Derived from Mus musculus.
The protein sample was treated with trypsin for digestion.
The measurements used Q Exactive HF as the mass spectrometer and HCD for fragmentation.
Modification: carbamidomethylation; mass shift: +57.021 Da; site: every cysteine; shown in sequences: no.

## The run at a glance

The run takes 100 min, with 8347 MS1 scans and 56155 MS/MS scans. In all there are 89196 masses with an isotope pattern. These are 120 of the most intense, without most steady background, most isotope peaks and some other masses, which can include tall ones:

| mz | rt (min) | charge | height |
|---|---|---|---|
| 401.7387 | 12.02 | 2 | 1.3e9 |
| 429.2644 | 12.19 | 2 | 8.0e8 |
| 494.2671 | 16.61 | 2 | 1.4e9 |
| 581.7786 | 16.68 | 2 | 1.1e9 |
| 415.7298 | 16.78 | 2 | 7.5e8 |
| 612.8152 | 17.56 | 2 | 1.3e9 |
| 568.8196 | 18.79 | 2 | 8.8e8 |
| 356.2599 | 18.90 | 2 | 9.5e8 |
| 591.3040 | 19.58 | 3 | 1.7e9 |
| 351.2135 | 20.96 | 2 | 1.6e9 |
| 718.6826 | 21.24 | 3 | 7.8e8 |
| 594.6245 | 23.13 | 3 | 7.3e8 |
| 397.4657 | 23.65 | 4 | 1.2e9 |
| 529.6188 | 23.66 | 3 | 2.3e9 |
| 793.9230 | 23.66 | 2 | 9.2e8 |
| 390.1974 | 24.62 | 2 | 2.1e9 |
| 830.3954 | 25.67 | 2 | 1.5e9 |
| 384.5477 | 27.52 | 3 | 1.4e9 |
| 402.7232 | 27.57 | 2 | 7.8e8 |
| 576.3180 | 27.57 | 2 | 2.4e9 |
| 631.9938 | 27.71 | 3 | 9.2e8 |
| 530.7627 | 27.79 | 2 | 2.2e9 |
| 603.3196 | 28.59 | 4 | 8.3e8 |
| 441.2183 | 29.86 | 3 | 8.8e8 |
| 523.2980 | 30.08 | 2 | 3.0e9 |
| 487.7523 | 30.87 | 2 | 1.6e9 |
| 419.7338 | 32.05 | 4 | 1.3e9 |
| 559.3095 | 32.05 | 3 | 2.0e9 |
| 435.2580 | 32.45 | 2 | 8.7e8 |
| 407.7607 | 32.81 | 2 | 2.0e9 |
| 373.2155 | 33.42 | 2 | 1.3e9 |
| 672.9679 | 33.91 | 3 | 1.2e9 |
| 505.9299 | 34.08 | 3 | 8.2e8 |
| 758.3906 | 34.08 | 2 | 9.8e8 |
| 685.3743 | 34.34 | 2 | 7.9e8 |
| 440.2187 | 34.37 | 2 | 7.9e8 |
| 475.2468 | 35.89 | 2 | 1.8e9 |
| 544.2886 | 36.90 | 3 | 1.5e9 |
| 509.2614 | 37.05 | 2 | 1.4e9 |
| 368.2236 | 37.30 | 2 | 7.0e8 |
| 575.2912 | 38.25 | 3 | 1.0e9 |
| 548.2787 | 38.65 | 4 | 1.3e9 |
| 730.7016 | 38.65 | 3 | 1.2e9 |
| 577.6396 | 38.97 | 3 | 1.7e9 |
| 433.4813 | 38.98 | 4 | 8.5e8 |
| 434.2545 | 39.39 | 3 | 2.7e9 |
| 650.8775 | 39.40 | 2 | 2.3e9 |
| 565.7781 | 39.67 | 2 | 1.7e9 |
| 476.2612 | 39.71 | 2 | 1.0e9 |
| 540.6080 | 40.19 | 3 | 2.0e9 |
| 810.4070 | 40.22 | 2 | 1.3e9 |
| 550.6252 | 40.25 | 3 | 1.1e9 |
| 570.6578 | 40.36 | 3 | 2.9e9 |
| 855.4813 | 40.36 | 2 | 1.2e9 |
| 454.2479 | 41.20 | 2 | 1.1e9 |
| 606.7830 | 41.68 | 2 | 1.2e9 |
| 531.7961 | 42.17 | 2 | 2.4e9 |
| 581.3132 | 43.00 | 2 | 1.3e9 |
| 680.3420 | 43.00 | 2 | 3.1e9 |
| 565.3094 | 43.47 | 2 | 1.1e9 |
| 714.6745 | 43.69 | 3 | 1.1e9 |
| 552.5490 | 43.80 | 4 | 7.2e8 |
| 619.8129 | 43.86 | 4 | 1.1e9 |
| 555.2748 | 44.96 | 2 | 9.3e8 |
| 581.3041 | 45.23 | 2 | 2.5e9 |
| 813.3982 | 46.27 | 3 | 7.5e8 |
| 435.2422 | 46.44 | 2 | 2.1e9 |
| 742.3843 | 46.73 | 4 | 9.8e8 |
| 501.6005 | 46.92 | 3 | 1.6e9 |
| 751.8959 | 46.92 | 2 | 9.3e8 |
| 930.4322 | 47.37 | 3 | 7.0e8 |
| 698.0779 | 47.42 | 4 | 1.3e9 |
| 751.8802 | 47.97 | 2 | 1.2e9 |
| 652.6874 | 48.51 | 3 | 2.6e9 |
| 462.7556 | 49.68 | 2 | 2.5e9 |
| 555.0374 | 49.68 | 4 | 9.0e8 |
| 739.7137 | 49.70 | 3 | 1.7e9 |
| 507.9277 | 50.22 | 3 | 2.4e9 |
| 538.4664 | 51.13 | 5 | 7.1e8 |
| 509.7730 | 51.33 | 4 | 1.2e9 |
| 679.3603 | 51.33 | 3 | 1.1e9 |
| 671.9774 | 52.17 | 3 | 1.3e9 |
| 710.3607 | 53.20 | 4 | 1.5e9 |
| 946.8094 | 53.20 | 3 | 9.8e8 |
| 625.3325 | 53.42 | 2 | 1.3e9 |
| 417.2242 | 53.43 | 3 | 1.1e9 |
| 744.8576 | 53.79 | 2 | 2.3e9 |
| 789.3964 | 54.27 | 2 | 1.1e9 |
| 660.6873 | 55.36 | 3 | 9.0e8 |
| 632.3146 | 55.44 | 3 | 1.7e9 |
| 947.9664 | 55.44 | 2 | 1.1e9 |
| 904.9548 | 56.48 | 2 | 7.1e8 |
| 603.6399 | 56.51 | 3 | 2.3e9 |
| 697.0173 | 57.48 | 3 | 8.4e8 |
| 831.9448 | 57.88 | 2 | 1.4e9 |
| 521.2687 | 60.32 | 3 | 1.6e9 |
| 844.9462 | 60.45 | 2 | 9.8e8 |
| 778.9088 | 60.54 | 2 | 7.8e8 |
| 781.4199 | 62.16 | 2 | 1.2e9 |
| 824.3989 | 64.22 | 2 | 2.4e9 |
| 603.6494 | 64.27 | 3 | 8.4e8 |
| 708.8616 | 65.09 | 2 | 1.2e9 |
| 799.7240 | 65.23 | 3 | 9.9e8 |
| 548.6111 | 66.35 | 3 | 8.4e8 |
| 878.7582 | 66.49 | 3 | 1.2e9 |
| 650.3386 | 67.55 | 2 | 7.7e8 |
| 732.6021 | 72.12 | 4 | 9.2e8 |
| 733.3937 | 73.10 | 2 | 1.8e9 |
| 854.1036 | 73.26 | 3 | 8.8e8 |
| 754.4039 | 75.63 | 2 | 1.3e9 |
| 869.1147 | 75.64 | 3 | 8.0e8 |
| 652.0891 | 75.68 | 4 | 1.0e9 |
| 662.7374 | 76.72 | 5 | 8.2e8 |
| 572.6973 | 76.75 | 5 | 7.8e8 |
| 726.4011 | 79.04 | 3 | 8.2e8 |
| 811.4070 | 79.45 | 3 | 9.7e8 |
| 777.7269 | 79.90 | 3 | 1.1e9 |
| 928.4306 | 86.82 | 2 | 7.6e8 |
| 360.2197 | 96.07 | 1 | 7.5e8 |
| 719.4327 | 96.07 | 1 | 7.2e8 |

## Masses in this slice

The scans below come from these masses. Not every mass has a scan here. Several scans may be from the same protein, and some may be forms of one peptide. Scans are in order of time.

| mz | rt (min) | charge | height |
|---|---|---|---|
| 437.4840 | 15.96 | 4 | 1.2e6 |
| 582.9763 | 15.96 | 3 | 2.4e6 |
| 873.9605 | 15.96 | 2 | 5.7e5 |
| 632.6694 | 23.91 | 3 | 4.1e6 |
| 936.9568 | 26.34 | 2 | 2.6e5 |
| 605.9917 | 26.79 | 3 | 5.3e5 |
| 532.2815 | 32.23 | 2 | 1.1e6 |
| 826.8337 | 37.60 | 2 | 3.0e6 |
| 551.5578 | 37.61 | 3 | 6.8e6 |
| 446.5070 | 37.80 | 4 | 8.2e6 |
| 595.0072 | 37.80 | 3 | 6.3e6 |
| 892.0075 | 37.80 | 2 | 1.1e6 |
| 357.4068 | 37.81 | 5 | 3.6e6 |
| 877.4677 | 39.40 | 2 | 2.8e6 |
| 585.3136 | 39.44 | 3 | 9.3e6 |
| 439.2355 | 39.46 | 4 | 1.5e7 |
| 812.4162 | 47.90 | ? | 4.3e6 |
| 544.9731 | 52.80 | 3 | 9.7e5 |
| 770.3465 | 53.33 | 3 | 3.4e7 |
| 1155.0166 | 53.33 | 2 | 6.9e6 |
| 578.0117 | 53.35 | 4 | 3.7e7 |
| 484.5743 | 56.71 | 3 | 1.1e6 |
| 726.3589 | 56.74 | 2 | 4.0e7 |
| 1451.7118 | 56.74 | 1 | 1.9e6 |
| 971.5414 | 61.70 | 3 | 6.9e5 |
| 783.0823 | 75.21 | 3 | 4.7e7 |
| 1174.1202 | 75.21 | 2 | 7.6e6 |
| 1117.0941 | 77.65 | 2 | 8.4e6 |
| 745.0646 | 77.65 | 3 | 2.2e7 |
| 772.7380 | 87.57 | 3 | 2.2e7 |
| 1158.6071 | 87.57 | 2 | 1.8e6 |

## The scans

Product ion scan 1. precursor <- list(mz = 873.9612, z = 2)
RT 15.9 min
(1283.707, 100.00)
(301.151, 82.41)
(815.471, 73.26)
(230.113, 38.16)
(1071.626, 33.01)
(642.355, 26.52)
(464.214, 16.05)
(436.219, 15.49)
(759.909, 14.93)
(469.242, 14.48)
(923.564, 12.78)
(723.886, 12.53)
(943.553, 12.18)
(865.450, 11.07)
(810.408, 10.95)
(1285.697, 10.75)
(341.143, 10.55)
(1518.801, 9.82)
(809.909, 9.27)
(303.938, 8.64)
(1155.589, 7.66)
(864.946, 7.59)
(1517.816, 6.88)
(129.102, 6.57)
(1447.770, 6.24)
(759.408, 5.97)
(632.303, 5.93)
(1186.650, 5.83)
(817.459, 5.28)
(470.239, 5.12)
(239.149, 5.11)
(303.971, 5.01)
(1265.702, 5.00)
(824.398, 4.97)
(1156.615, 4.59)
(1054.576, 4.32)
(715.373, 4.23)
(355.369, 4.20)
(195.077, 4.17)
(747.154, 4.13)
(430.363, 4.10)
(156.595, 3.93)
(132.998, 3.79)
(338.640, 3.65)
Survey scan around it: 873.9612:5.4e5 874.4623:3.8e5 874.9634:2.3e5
Annotation:
815.471,y8
1071.626,y10
1186.650,y11
1283.707,y12
642.355,y12 2+
723.886,y13 2+
1517.816,y14
759.408,y14 2+
230.113,b2
301.151,b3
464.214,b4
129.102,y1-H2O
1265.702,y12-H2O
715.373,y13-NH3 2+
436.219,a4
864.946,precursor-H2O 2+
865.450,precursor-NH3 2+
341.143,int PDQ
469.242,int PDQK
Best hit: TQAYPDQKPGTSGLRK
Confidence in the match: 0.90
Protein: Phosphoglucomutase-1 (Pgm1, Q9D0F9)

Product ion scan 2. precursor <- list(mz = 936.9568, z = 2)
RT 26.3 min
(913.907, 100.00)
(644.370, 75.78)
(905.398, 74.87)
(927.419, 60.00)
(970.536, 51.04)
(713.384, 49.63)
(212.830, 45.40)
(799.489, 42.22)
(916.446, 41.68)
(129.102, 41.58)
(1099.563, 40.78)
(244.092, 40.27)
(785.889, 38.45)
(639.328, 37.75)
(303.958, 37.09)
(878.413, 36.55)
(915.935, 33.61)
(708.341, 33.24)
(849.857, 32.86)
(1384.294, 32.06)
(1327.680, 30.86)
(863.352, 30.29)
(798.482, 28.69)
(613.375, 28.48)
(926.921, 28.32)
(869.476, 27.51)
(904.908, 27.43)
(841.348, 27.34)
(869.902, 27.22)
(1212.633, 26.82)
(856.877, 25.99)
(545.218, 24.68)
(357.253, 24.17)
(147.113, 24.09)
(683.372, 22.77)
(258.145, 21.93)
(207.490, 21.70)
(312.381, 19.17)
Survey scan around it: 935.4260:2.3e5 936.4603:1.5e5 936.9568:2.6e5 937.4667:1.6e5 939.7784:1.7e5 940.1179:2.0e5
Annotation:
147.113,y1
713.384,y7
869.476,y8
970.536,y9
1099.563,y10
1327.680,y12
785.889,y14 2+
545.218,b5
129.102,y1-H2O
258.145,y2-H2O
878.413,y16-NH3 2+
Best hit: VSDNEDLETRPGPSVEK via the M+1 peak
Confidence in the match: 0.90
Protein: Cardiomyopathy-associated protein 5 (Cmya5, Q70KF4)

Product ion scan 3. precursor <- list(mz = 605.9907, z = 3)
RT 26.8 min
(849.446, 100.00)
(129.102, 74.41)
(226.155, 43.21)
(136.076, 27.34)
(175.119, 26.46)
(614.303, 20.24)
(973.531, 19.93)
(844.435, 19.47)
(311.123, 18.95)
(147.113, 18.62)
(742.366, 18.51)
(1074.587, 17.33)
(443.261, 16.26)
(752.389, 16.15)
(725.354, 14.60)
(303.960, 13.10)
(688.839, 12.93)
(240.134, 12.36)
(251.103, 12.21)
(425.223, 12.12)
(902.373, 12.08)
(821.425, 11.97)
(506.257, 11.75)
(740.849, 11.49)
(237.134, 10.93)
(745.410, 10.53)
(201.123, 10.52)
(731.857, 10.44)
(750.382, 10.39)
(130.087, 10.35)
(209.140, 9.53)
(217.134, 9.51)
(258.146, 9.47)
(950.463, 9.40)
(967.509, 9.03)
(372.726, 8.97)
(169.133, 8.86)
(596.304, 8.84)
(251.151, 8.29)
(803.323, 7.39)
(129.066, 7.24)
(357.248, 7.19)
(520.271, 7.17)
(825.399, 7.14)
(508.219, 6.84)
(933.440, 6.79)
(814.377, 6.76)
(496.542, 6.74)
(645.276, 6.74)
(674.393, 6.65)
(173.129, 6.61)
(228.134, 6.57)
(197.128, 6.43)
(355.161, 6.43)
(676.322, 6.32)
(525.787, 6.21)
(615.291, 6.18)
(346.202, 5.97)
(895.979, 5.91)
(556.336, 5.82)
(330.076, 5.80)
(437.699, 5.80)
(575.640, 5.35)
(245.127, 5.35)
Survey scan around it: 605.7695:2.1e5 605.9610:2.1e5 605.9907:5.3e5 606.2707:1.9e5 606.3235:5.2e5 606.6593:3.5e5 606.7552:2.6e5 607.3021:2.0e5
Annotation:
175.119,y1
506.257,y4
752.389,y6
849.446,y7
425.223,y7 2+
1074.587,y9
844.435,y14 2+
258.146,b2
614.303,b5
742.366,b6
967.509,b8
821.425,b14 2+
240.134,b2-H2O
355.161,b3-NH3
596.304,b5-H2O
725.354,b6-NH3
Best hit: KENLEQPKPFVTTER
Confidence in the match: 0.99
Protein: Cardiomyopathy-associated protein 5 (Cmya5, Q70KF4)

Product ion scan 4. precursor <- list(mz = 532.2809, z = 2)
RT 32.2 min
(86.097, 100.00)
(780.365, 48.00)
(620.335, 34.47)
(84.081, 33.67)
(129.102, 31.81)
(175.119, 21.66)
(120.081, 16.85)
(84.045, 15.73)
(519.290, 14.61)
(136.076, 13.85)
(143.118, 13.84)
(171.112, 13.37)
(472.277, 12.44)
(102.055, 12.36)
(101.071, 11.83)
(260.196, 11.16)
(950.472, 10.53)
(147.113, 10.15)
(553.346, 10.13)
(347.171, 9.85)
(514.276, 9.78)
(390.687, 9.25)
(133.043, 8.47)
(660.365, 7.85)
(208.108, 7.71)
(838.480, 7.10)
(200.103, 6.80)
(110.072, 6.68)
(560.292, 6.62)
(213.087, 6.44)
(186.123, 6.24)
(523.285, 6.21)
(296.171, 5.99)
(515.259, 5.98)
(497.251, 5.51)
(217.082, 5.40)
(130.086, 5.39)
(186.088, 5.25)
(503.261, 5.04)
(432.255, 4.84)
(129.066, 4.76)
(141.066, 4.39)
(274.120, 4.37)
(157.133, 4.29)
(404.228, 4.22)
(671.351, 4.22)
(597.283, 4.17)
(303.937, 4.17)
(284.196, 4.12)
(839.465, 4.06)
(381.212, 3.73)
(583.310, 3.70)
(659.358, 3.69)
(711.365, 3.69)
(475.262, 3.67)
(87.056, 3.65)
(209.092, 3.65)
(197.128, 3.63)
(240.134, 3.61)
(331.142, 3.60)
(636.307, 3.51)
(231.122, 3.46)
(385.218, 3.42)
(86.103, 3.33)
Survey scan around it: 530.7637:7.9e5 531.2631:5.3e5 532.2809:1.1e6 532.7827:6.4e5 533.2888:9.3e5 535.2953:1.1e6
Annotation:
175.119,y1
432.255,y4
519.290,y5
620.335,y6
780.365,y7
390.687,y7 2+
950.472,y9
171.112,b2
284.196,b3
143.118,a2
274.120,int IC
331.142,int GIC
86.097,immonium L/I
133.043,immonium C(cam)
Best hit: LGICTSSAVR
Confidence in the match: 0.99
Protein: Cardiomyopathy-associated protein 5 (Cmya5, Q70KF4)

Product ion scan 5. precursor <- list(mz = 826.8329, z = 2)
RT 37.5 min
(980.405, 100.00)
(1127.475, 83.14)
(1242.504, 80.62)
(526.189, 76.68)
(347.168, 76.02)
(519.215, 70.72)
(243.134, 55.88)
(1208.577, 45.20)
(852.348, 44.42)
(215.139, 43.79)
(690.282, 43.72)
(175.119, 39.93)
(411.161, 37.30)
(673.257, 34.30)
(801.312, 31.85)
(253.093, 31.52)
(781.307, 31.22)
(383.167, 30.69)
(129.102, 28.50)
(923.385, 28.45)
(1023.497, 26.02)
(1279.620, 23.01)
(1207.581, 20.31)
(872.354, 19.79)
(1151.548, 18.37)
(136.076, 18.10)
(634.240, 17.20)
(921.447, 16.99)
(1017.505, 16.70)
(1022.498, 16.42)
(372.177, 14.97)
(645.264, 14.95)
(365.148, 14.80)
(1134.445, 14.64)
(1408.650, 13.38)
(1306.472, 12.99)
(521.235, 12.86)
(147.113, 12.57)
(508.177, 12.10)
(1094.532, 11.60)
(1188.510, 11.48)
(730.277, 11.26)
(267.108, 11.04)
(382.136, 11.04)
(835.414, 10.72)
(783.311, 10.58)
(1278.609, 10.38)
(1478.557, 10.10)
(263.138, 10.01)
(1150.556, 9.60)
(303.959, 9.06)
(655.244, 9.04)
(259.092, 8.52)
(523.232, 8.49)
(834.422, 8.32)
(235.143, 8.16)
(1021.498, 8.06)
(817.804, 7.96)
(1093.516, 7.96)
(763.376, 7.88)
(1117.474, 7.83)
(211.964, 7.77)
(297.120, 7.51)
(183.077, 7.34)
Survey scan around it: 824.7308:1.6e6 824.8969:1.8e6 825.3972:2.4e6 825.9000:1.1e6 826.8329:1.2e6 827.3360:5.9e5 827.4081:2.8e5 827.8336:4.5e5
Annotation:
175.119,y1
347.168,y3
519.215,y5
634.240,y6
781.307,y7
852.348,y8
923.385,y9
980.405,y10
1127.475,y11
1242.504,y12
690.282,y13 2+
783.311,y15 2+
411.161,b4
526.189,b5
673.257,b6
730.277,b7
801.312,b8
872.354,b9
1134.445,b11
1478.557,b15
508.177,b5-H2O
655.244,b6-H2O
383.167,a4
645.264,a6
253.093,int HD
267.108,int EH
382.136,int EHD
Best hit: SGEHDFGAAFDGDGDR
Confidence in the match: 0.99
Protein: Phosphoglucomutase-1 (Pgm1, Q9D0F9)

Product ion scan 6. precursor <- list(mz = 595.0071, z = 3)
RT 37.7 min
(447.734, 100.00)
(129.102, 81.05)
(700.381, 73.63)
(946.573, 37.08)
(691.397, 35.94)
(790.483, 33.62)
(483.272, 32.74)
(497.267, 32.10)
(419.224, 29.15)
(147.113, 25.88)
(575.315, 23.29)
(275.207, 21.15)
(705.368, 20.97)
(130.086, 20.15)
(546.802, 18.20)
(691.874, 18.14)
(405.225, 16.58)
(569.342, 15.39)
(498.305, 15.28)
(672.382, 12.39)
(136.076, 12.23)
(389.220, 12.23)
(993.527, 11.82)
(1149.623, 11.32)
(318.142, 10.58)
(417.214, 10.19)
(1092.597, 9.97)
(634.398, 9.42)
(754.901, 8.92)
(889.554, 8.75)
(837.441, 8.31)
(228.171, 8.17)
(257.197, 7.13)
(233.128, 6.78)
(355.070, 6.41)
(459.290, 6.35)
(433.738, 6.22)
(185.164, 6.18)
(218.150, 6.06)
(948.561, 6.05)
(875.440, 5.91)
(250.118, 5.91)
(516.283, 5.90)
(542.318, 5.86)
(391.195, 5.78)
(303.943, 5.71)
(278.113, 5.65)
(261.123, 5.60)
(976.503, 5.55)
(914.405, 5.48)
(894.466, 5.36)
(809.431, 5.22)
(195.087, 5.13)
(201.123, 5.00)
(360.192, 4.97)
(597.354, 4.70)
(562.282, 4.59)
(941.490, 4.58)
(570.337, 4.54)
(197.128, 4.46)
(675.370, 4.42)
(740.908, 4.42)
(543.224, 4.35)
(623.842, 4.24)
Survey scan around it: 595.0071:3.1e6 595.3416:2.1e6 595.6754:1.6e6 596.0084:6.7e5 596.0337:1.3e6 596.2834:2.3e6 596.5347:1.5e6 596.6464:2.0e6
Annotation:
147.113,y1
275.207,y2
634.398,y5
790.483,y7
889.554,y8
946.573,y9
542.318,y10 2+
498.305,b4
569.342,b5
700.381,b6
837.441,b7
419.224,b7 2+
894.466,b8
447.734,b8 2+
993.527,b9
497.267,b9 2+
1092.597,b10
546.802,b10 2+
1149.623,b11
575.315,b11 2+
623.842,b12 2+
705.368,b13 2+
754.901,b14 2+
129.102,y1-H2O
130.086,y1-NH3
257.197,y2-H2O
691.874,y13-H2O 2+
976.503,b9-NH3
672.382,a6
195.087,int HG
228.171,int VK
233.128,int PY-CO
261.123,int PY
360.192,int PYV
417.214,int VGPY
136.076,immonium Y
Best hit: IRIDAMHGVVGPYVKK
Confidence in the match: 0.99
Protein: Phosphoglucomutase-1 (Pgm1, Q9D0F9)

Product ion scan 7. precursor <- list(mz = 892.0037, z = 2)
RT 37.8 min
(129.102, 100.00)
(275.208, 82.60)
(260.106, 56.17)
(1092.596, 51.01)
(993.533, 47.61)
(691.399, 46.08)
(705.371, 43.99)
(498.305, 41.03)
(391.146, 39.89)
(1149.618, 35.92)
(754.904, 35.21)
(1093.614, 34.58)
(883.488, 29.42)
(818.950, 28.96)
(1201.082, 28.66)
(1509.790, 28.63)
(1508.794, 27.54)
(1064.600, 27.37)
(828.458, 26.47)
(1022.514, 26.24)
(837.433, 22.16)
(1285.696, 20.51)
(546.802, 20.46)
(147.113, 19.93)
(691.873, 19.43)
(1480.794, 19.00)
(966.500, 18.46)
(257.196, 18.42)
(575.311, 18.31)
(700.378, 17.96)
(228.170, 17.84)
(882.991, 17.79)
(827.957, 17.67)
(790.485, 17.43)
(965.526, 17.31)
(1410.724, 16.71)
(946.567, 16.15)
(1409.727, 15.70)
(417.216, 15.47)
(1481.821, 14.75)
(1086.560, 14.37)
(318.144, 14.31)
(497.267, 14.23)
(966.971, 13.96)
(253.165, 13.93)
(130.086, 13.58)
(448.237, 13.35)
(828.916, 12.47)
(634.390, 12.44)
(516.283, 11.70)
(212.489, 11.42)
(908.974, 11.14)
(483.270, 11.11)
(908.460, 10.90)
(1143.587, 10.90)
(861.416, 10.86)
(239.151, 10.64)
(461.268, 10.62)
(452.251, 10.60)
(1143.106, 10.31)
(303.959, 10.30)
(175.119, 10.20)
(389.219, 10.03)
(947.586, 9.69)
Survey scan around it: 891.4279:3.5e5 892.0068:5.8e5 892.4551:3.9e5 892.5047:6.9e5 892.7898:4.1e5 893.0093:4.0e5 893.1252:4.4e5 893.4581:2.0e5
Same neutral mass as scan 6, at another charge and at about the same time. The peaks in common include that scan's b11 2+, b13 2+, b14 2+, y1, y2, y5, y7 and y9.
Annotation:
147.113,y1
275.208,y2
634.390,y5
790.485,y7
946.567,y9
1285.696,y12
498.305,b4
700.378,b6
837.433,b7
993.533,b9
497.267,b9 2+
1092.596,b10
546.802,b10 2+
1149.618,b11
575.311,b11 2+
1409.727,b13
705.371,b13 2+
1508.794,b14
754.904,b14 2+
818.950,b15 2+
129.102,y1-H2O
130.086,y1-NH3
257.196,y2-H2O
691.873,y13-H2O 2+
253.165,b2-NH3
965.526,a9
1064.600,a10
882.991,precursor-H2O 2+
883.488,precursor-NH3 2+
228.170,int VK
318.144,int GPY
1410.724,b13 isotope
1509.790,b14 isotope
Best hit: IRIDAMHGVVGPYVKK
Confidence in the match: 0.99
Protein: Phosphoglucomutase-1 (Pgm1, Q9D0F9)

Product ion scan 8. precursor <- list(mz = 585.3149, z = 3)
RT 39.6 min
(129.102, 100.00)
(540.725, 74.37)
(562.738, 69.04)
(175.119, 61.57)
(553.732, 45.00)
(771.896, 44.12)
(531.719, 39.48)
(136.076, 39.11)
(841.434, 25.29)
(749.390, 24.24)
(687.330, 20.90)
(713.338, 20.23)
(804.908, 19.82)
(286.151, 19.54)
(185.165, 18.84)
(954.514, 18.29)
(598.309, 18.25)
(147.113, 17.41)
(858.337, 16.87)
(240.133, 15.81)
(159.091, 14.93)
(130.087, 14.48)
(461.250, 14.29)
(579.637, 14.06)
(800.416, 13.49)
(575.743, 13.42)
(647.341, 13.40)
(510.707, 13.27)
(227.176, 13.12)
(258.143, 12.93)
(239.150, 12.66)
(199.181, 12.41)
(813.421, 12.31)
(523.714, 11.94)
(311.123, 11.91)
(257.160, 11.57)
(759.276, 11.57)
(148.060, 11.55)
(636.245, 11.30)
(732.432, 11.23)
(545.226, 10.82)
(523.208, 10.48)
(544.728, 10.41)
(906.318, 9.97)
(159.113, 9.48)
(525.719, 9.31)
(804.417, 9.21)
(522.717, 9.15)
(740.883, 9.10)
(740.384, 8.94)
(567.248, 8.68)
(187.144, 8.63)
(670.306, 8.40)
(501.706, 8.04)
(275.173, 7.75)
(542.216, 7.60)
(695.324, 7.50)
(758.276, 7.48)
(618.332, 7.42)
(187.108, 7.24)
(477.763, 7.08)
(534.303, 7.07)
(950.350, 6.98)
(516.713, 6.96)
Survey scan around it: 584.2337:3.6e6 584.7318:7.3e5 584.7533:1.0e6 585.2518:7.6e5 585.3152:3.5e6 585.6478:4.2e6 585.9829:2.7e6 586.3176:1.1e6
Annotation:
147.113,y1
275.173,y2
461.250,y3
598.309,y4
713.338,y5
841.434,y6
954.514,y7
477.763,y7 2+
534.303,y8 2+
749.390,y12 2+
813.421,y13 2+
257.160,b2
687.330,b6
800.416,b7
647.341,b11 2+
740.384,b12 2+
804.417,b13 2+
129.102,y1-H2O
130.087,y1-NH3
258.143,y2-NH3
695.324,y5-H2O
740.883,y12-NH3 2+
804.908,y13-NH3 2+
239.150,b2-H2O
240.133,b2-NH3
670.306,b6-NH3
579.637,precursor-NH3 3+
159.091,immonium W
Best hit: KQSVEDILKDHWQK
Confidence in the match: 0.99
Protein: Phosphoglucomutase-1 (Pgm1, Q9D0F9)

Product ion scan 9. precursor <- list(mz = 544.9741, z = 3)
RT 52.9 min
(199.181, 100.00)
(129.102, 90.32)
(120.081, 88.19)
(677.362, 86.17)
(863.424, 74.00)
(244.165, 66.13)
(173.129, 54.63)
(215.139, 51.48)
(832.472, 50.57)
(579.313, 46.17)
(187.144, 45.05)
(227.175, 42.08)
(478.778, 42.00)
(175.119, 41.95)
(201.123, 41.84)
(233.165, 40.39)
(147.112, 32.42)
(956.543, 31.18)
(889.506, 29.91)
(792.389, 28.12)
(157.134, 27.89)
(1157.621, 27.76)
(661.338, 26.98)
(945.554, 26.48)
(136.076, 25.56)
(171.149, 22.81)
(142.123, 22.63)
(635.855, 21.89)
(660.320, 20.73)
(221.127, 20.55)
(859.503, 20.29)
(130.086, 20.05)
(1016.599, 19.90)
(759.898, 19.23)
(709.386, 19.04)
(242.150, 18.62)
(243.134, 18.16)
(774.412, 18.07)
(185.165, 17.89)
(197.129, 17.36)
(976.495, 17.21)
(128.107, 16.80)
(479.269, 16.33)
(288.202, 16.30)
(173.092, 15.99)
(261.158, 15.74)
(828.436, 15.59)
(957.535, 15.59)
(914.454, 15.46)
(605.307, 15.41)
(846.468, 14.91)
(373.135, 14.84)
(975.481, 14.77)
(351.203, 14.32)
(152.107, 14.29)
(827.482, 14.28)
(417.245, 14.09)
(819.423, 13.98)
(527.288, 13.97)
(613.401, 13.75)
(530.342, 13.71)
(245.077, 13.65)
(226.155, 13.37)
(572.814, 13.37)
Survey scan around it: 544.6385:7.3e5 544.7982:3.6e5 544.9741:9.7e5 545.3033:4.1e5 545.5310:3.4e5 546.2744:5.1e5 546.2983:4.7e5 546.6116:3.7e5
Annotation:
147.112,y1
244.165,y2
613.401,y5
956.543,y8
478.778,y8 2+
1157.621,y10
579.313,y10 2+
635.855,y11 2+
709.386,y12 2+
215.139,b2
129.102,y1-H2O
130.086,y1-NH3
226.155,y2-H2O
242.150,y4-NH3 2+
527.288,y9-NH3 2+
197.129,b2-H2O
187.144,a2
120.081,immonium F
Best hit: LTFLSNEDVLKQPK via the M+1 peak
Confidence in the match: 0.99
Protein: Cardiomyopathy-associated protein 5 (Cmya5, Q70KF4)

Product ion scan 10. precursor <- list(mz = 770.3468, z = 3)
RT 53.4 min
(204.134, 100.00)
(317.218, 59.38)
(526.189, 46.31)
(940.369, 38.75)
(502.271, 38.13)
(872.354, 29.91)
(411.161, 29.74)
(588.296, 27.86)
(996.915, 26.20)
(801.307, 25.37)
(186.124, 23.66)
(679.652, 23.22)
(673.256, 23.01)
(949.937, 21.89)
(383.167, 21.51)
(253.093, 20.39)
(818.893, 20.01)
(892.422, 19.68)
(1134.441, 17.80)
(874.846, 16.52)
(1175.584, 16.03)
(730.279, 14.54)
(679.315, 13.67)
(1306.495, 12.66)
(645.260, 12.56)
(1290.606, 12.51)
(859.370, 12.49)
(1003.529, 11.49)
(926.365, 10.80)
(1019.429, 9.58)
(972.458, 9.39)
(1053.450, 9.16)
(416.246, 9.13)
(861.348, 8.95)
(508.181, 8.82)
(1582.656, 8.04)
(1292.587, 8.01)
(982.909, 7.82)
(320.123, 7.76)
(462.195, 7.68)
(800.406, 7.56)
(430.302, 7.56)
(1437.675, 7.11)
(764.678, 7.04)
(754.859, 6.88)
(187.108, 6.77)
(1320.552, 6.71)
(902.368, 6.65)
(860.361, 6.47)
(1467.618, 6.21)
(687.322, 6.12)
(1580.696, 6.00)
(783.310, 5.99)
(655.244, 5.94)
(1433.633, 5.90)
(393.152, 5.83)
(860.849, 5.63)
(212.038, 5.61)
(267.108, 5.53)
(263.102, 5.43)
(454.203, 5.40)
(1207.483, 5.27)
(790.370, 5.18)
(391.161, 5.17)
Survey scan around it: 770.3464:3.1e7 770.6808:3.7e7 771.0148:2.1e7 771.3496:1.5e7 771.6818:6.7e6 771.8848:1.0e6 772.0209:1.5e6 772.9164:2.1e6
Against scan 5, this peptide measures about 656.37 Da heavier. The peaks in common include that scan's b4, b5, b6, b7, b8, b9 and b11. Moved by the same mass: that scan's y3 to 1003.529 (y9 here), y5 to 1175.584 (y11 here), y6 to 1290.606 (y12 here), y7 to 1437.675 (y13 here).
Annotation:
204.134,y2
317.218,y3
430.302,y4
416.246,y7 2+
1003.529,y9
502.271,y9 2+
1175.584,y11
588.296,y11 2+
1290.606,y12
1437.675,y13
754.859,y14 2+
790.370,y15 2+
818.893,y16 2+
892.422,y17 2+
949.937,y18 2+
679.315,y19 3+
411.161,b4
526.189,b5
673.256,b6
730.279,b7
801.307,b8
872.354,b9
1019.429,b10
1134.441,b11
1306.495,b13
874.846,b17 2+
940.369,b18 2+
996.915,b19 2+
1053.450,b20 2+
186.124,y2-H2O
187.108,y2-NH3
393.152,b4-H2O
508.181,b5-H2O
655.244,b6-H2O
783.310,b8-H2O
383.167,a4
645.260,a6
764.678,precursor-NH3 3+
253.093,int HD
263.102,int DF
267.108,int EH
320.123,int DFG
391.161,int DFGA
679.652,y19 3+ isotope
Best hit: SGEHDFGAAFDGDGDRNMILGK
Confidence in the match: 0.99
Protein: Phosphoglucomutase-1 (Pgm1, Q9D0F9)

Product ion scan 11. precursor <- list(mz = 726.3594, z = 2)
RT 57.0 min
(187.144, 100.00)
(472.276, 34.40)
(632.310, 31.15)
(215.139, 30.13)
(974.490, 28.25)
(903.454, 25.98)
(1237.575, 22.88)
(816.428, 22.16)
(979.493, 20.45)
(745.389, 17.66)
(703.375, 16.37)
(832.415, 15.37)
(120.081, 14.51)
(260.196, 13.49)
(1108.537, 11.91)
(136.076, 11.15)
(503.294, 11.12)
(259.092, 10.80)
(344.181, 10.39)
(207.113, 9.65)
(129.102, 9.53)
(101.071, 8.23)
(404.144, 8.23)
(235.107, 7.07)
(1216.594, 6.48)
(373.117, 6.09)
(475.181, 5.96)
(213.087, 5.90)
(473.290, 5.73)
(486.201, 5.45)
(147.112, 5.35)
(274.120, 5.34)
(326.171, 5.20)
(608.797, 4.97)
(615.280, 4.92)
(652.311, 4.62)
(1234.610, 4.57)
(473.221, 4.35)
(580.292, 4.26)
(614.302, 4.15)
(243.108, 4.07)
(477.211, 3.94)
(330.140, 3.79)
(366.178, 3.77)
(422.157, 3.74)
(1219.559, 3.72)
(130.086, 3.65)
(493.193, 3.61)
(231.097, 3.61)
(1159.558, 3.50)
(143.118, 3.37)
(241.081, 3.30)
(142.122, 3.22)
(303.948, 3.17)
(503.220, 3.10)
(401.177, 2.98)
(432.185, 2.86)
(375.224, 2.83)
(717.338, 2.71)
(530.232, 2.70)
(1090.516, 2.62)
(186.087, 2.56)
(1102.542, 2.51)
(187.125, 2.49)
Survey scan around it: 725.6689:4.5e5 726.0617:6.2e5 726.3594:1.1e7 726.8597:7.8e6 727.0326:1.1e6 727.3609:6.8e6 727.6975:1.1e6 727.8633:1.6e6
Annotation:
147.112,y1
260.196,y2
375.224,y3
472.276,y4
632.310,y5
745.389,y6
816.428,y7
979.493,y8
1108.537,y9
1237.575,y10
215.139,b2
344.181,b3
473.221,b4
129.102,y1-H2O
130.086,y1-NH3
614.302,y5-H2O
615.280,y5-NH3
1090.516,y9-H2O
1219.559,y10-H2O
326.171,b3-H2O
187.144,a2
207.113,int YA-CO
213.087,int PD
231.097,int EE-CO
235.107,int YA
241.081,int EE-H2O
259.092,int EE
274.120,int IC
373.117,int CPD
404.144,int EEY-H2O
422.157,int EEY
486.201,int ICPD
493.193,int EEYA
136.076,immonium Y
Best hit: TIEEYAICPDLK
Confidence in the match: 0.99
Protein: Phosphoglucomutase-1 (Pgm1, Q9D0F9)

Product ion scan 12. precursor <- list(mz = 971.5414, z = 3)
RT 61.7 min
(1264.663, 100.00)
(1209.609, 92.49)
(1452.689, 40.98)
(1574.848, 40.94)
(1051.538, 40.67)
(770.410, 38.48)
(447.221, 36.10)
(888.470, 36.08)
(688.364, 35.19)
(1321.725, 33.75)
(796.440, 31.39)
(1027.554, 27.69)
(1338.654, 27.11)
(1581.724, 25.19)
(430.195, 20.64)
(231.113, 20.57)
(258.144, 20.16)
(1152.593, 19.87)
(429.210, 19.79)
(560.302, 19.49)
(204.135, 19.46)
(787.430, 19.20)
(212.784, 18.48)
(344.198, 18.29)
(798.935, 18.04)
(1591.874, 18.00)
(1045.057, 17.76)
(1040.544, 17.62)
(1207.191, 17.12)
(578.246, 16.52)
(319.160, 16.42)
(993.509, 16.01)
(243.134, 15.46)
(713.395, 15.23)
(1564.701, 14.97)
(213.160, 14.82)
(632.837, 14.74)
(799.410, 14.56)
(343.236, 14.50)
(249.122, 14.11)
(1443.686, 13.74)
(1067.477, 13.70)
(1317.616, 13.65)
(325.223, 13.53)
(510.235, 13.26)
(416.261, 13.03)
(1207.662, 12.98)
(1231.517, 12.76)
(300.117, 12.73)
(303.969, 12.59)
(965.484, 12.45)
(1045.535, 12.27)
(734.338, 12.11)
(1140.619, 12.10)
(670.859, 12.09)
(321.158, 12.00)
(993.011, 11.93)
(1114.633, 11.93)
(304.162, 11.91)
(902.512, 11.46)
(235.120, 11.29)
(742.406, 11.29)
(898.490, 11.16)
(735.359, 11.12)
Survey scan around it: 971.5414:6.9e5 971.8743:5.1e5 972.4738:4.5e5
Annotation:
416.261,y3
713.395,y6
770.410,y7
1027.554,y9
1140.619,y10
1591.874,y15
796.440,y15 2+
1045.057,y20 2+
1207.191,y23 2+
258.144,b3
1321.725,b13
1574.848,y15-NH3
787.430,y15-H2O 2+
325.223,int PVK
Best hit: SLGIEPVKPIGTEPGPSILEKGPAELQR
Confidence in the match: 0.90
Protein: Cardiomyopathy-associated protein 5 (Cmya5, Q70KF4)
Likely also present: FTIENEGTYTVQIQDGK [z=2] - y2 204.135, b2 249.122, y3 319.160, y4 447.221, y5 560.302, y6 688.364, y8 888.470, y9 1051.538, y11 1209.609, y12 1338.654, y13 1452.689, y14 1581.724

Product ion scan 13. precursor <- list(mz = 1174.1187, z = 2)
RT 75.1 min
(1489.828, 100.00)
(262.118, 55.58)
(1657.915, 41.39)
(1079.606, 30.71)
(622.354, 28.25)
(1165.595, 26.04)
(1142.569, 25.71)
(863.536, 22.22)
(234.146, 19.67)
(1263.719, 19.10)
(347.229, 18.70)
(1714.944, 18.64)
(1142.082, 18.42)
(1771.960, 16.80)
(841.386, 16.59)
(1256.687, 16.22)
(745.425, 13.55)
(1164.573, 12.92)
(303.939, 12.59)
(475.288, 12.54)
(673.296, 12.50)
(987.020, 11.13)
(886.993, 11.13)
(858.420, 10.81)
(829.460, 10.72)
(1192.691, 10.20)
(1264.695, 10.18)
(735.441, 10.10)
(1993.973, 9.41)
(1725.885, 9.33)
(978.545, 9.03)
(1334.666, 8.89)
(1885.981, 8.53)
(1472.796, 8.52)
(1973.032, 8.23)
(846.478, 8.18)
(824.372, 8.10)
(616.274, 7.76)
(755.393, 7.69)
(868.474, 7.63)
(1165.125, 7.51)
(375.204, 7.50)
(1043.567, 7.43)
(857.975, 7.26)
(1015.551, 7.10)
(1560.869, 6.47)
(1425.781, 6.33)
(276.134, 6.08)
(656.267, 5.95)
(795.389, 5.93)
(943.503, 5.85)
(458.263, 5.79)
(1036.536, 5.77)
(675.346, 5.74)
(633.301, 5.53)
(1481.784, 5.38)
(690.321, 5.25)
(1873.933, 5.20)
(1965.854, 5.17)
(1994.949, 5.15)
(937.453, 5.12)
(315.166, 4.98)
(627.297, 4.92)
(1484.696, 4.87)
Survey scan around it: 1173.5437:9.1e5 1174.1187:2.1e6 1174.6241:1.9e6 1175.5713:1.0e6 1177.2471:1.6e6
Annotation:
234.146,y2
347.229,y3
475.288,y4
622.354,y5
735.441,y6
863.536,y7
1079.606,y9
1192.691,y10
1263.719,y11
1489.828,y13
745.425,y13 2+
1560.869,y14
1657.915,y15
829.460,y15 2+
1714.944,y16
857.975,y16 2+
1771.960,y17
1885.981,y18
943.503,y18 2+
1973.032,y19
987.020,y19 2+
1043.567,y20 2+
262.118,b2
375.204,b3
633.301,b6
690.321,b7
858.420,b9
1484.696,b15
1725.885,b17
458.263,y4-NH3
1472.796,y13-NH3
616.274,b6-NH3
673.296,b7-NH3
841.386,b9-NH3
937.453,b10-H2O
1165.125,precursor-H2O 2+
1165.595,precursor-NH3 2+
276.134,int FQ
315.166,int NIS
627.297,int PEAITD
Best hit: FNISNGGPAPEAITDKIFQISK
Confidence in the match: 0.99
Protein: Phosphoglucomutase-1 (Pgm1, Q9D0F9)

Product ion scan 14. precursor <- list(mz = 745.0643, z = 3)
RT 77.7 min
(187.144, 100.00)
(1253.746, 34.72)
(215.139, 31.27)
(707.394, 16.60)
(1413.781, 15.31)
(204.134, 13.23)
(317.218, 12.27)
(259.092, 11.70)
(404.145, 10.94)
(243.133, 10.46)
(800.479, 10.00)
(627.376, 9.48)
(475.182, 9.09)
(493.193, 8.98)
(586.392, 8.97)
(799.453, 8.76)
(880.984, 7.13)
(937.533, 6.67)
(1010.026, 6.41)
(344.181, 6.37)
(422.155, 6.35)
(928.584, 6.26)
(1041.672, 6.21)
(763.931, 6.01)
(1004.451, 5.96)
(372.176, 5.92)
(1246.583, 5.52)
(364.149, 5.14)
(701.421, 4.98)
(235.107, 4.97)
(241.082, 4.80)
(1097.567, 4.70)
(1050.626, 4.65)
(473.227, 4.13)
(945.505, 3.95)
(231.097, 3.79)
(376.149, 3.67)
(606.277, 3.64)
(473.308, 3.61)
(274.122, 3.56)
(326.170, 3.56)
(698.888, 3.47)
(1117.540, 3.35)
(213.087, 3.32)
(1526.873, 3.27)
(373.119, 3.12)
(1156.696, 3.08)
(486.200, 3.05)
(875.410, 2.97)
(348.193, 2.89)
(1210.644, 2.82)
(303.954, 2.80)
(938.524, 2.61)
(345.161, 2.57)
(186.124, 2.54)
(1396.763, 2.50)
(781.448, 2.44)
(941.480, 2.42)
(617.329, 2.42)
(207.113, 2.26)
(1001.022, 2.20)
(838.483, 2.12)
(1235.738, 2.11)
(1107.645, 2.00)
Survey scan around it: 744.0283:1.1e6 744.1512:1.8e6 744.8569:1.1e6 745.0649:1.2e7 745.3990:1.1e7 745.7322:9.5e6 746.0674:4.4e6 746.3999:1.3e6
Relative to scan 11, this peptide measures about 781.47 Da heavier. Recurring here: scan 11's b2, b3 and b4. Moved by the same mass: that scan's y1 to 928.584 (y9 here), y2 to 1041.672 (y10 here), y3 to 1156.696 (y11 here), y4 to 1253.746 (y12 here), y5 to 1413.781 (y13 here).
Annotation:
204.134,y2
317.218,y3
473.308,y5
586.392,y6
701.421,y7
928.584,y9
1041.672,y10
1156.696,y11
1253.746,y12
627.376,y12 2+
1413.781,y13
707.394,y13 2+
1526.873,y14
763.931,y14 2+
799.453,y15 2+
880.984,y16 2+
945.505,y17 2+
1010.026,y18 2+
215.139,b2
344.181,b3
473.227,b4
186.124,y2-H2O
1235.738,y12-H2O
1396.763,y13-NH3
1001.022,y18-H2O 2+
326.170,b3-H2O
187.144,a2
207.113,int YA-CO
213.087,int PD
231.097,int EE-CO
235.107,int YA
241.082,int EE-H2O
259.092,int EE
274.122,int IC
345.161,int AIC
348.193,int YAI
364.149,int EYA
373.119,int CPD
404.145,int EEY-H2O
422.155,int EEY
486.200,int ICPD
493.193,int EEYA
Best hit: TIEEYAICPDLKVDLGVLGK
Confidence in the match: 0.99
Protein: Phosphoglucomutase-1 (Pgm1, Q9D0F9)
Likely also present: IEELEEEIEAER [z=2] - b2 243.133, b3 372.176, y5 617.329, y7 875.410, y8 1004.451, y9 1117.540, y10 1246.583

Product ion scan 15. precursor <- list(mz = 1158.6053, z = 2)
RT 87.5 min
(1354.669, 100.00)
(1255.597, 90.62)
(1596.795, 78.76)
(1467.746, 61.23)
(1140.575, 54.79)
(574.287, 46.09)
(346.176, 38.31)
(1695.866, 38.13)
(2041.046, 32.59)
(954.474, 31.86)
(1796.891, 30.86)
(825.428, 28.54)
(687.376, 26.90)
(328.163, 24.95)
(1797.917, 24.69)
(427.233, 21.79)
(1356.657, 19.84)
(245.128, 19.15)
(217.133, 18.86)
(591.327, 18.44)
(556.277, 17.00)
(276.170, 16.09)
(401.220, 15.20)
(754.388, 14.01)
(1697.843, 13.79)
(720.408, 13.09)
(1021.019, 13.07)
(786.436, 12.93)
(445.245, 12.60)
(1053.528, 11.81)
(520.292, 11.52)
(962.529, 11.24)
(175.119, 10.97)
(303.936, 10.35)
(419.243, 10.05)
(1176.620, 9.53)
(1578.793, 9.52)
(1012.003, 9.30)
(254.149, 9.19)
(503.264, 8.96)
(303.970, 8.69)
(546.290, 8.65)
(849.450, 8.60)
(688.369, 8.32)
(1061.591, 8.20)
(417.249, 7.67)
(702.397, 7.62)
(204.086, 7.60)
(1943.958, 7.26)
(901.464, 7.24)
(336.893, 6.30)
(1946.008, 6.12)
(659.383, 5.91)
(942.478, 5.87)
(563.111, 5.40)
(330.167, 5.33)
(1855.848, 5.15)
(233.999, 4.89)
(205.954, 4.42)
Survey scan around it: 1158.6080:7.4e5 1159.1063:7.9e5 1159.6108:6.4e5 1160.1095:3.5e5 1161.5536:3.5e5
Annotation:
175.119,y1
419.243,y3
591.327,y5
754.388,y6
825.428,y7
954.474,y8
1053.528,y9
1140.575,y10
1255.597,y11
1354.669,y12
1467.746,y13
1596.795,y14
1695.866,y15
1943.958,y17
2041.046,y18
1021.019,y18 2+
276.170,b2
520.292,b4
720.408,b6
849.450,b7
962.529,b8
1061.591,b9
1176.620,b10
1796.891,b16
1578.793,y14-H2O
1012.003,y18-H2O 2+
503.264,b4-NH3
702.397,b6-H2O
217.133,int PF-CO
245.128,int PF
328.163,int PFT-H2O
330.167,int TVE
346.176,int PFT
445.245,int PFTV
574.287,int PFTVE
Best hit: FKPFTVEIVDSVEAYATMLR
Confidence in the match: 0.99
Protein: Phosphoglucomutase-1 (Pgm1, Q9D0F9)

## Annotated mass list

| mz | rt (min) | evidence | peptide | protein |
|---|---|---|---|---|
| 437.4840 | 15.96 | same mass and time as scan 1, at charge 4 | TQAYPDQKPGTSGLRK | Pgm1 |
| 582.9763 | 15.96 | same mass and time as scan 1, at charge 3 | TQAYPDQKPGTSGLRK | Pgm1 |
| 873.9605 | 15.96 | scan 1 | TQAYPDQKPGTSGLRK | Pgm1 |
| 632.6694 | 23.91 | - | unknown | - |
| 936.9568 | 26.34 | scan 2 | VSDNEDLETRPGPSVEK via the M+1 peak | Cmya5 |
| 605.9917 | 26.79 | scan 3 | KENLEQPKPFVTTER | Cmya5 |
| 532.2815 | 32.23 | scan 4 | LGICTSSAVR | Cmya5 |
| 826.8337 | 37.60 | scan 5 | SGEHDFGAAFDGDGDR | Pgm1 |
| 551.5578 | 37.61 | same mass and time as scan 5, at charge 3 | SGEHDFGAAFDGDGDR | Pgm1 |
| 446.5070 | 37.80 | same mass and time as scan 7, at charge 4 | IRIDAMHGVVGPYVKK | Pgm1 |
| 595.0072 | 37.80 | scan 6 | IRIDAMHGVVGPYVKK | Pgm1 |
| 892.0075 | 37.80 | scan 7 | IRIDAMHGVVGPYVKK | Pgm1 |
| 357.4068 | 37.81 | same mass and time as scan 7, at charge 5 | IRIDAMHGVVGPYVKK | Pgm1 |
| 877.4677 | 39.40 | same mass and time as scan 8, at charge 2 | KQSVEDILKDHWQK | Pgm1 |
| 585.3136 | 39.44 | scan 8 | KQSVEDILKDHWQK | Pgm1 |
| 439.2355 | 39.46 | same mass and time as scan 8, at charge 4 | KQSVEDILKDHWQK | Pgm1 |
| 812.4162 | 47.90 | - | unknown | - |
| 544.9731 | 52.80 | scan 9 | LTFLSNEDVLKQPK via the M+1 peak | Cmya5 |
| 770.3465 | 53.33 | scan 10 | SGEHDFGAAFDGDGDRNMILGK | Pgm1 |
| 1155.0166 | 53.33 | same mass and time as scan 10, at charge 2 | SGEHDFGAAFDGDGDRNMILGK | Pgm1 |
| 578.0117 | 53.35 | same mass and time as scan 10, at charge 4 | SGEHDFGAAFDGDGDRNMILGK | Pgm1 |
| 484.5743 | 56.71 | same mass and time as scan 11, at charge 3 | TIEEYAICPDLK | Pgm1 |
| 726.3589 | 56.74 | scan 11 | TIEEYAICPDLK | Pgm1 |
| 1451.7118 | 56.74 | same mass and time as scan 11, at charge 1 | TIEEYAICPDLK | Pgm1 |
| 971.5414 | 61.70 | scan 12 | SLGIEPVKPIGTEPGPSILEKGPAELQR | Cmya5 |
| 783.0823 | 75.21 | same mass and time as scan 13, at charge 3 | FNISNGGPAPEAITDKIFQISK | Pgm1 |
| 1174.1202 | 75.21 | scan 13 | FNISNGGPAPEAITDKIFQISK | Pgm1 |
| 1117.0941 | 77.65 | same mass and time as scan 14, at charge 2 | TIEEYAICPDLKVDLGVLGK | Pgm1 |
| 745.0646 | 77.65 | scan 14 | TIEEYAICPDLKVDLGVLGK | Pgm1 |
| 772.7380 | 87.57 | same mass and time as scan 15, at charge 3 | FKPFTVEIVDSVEAYATMLR | Pgm1 |
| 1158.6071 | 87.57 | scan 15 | FKPFTVEIVDSVEAYATMLR | Pgm1 |

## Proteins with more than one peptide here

- Scans 1, 5, 6, 7, 8, 10, 11, 13, 14 and 15: 9 peptides of Phosphoglucomutase-1 (Pgm1, Q9D0F9). These scans cover residues 9-24, 131-172, 181-200, 220-235, 278-299 and 406-419 of its 562 residues.
- Scans 2, 3, 4, 9 and 12: 5 peptides of Cardiomyopathy-associated protein 5 (Cmya5, Q70KF4). These scans cover residues 1705-1732, 1799-1813, 1993-2009, 2063-2076 and 3629-3638 of its 3739 residues.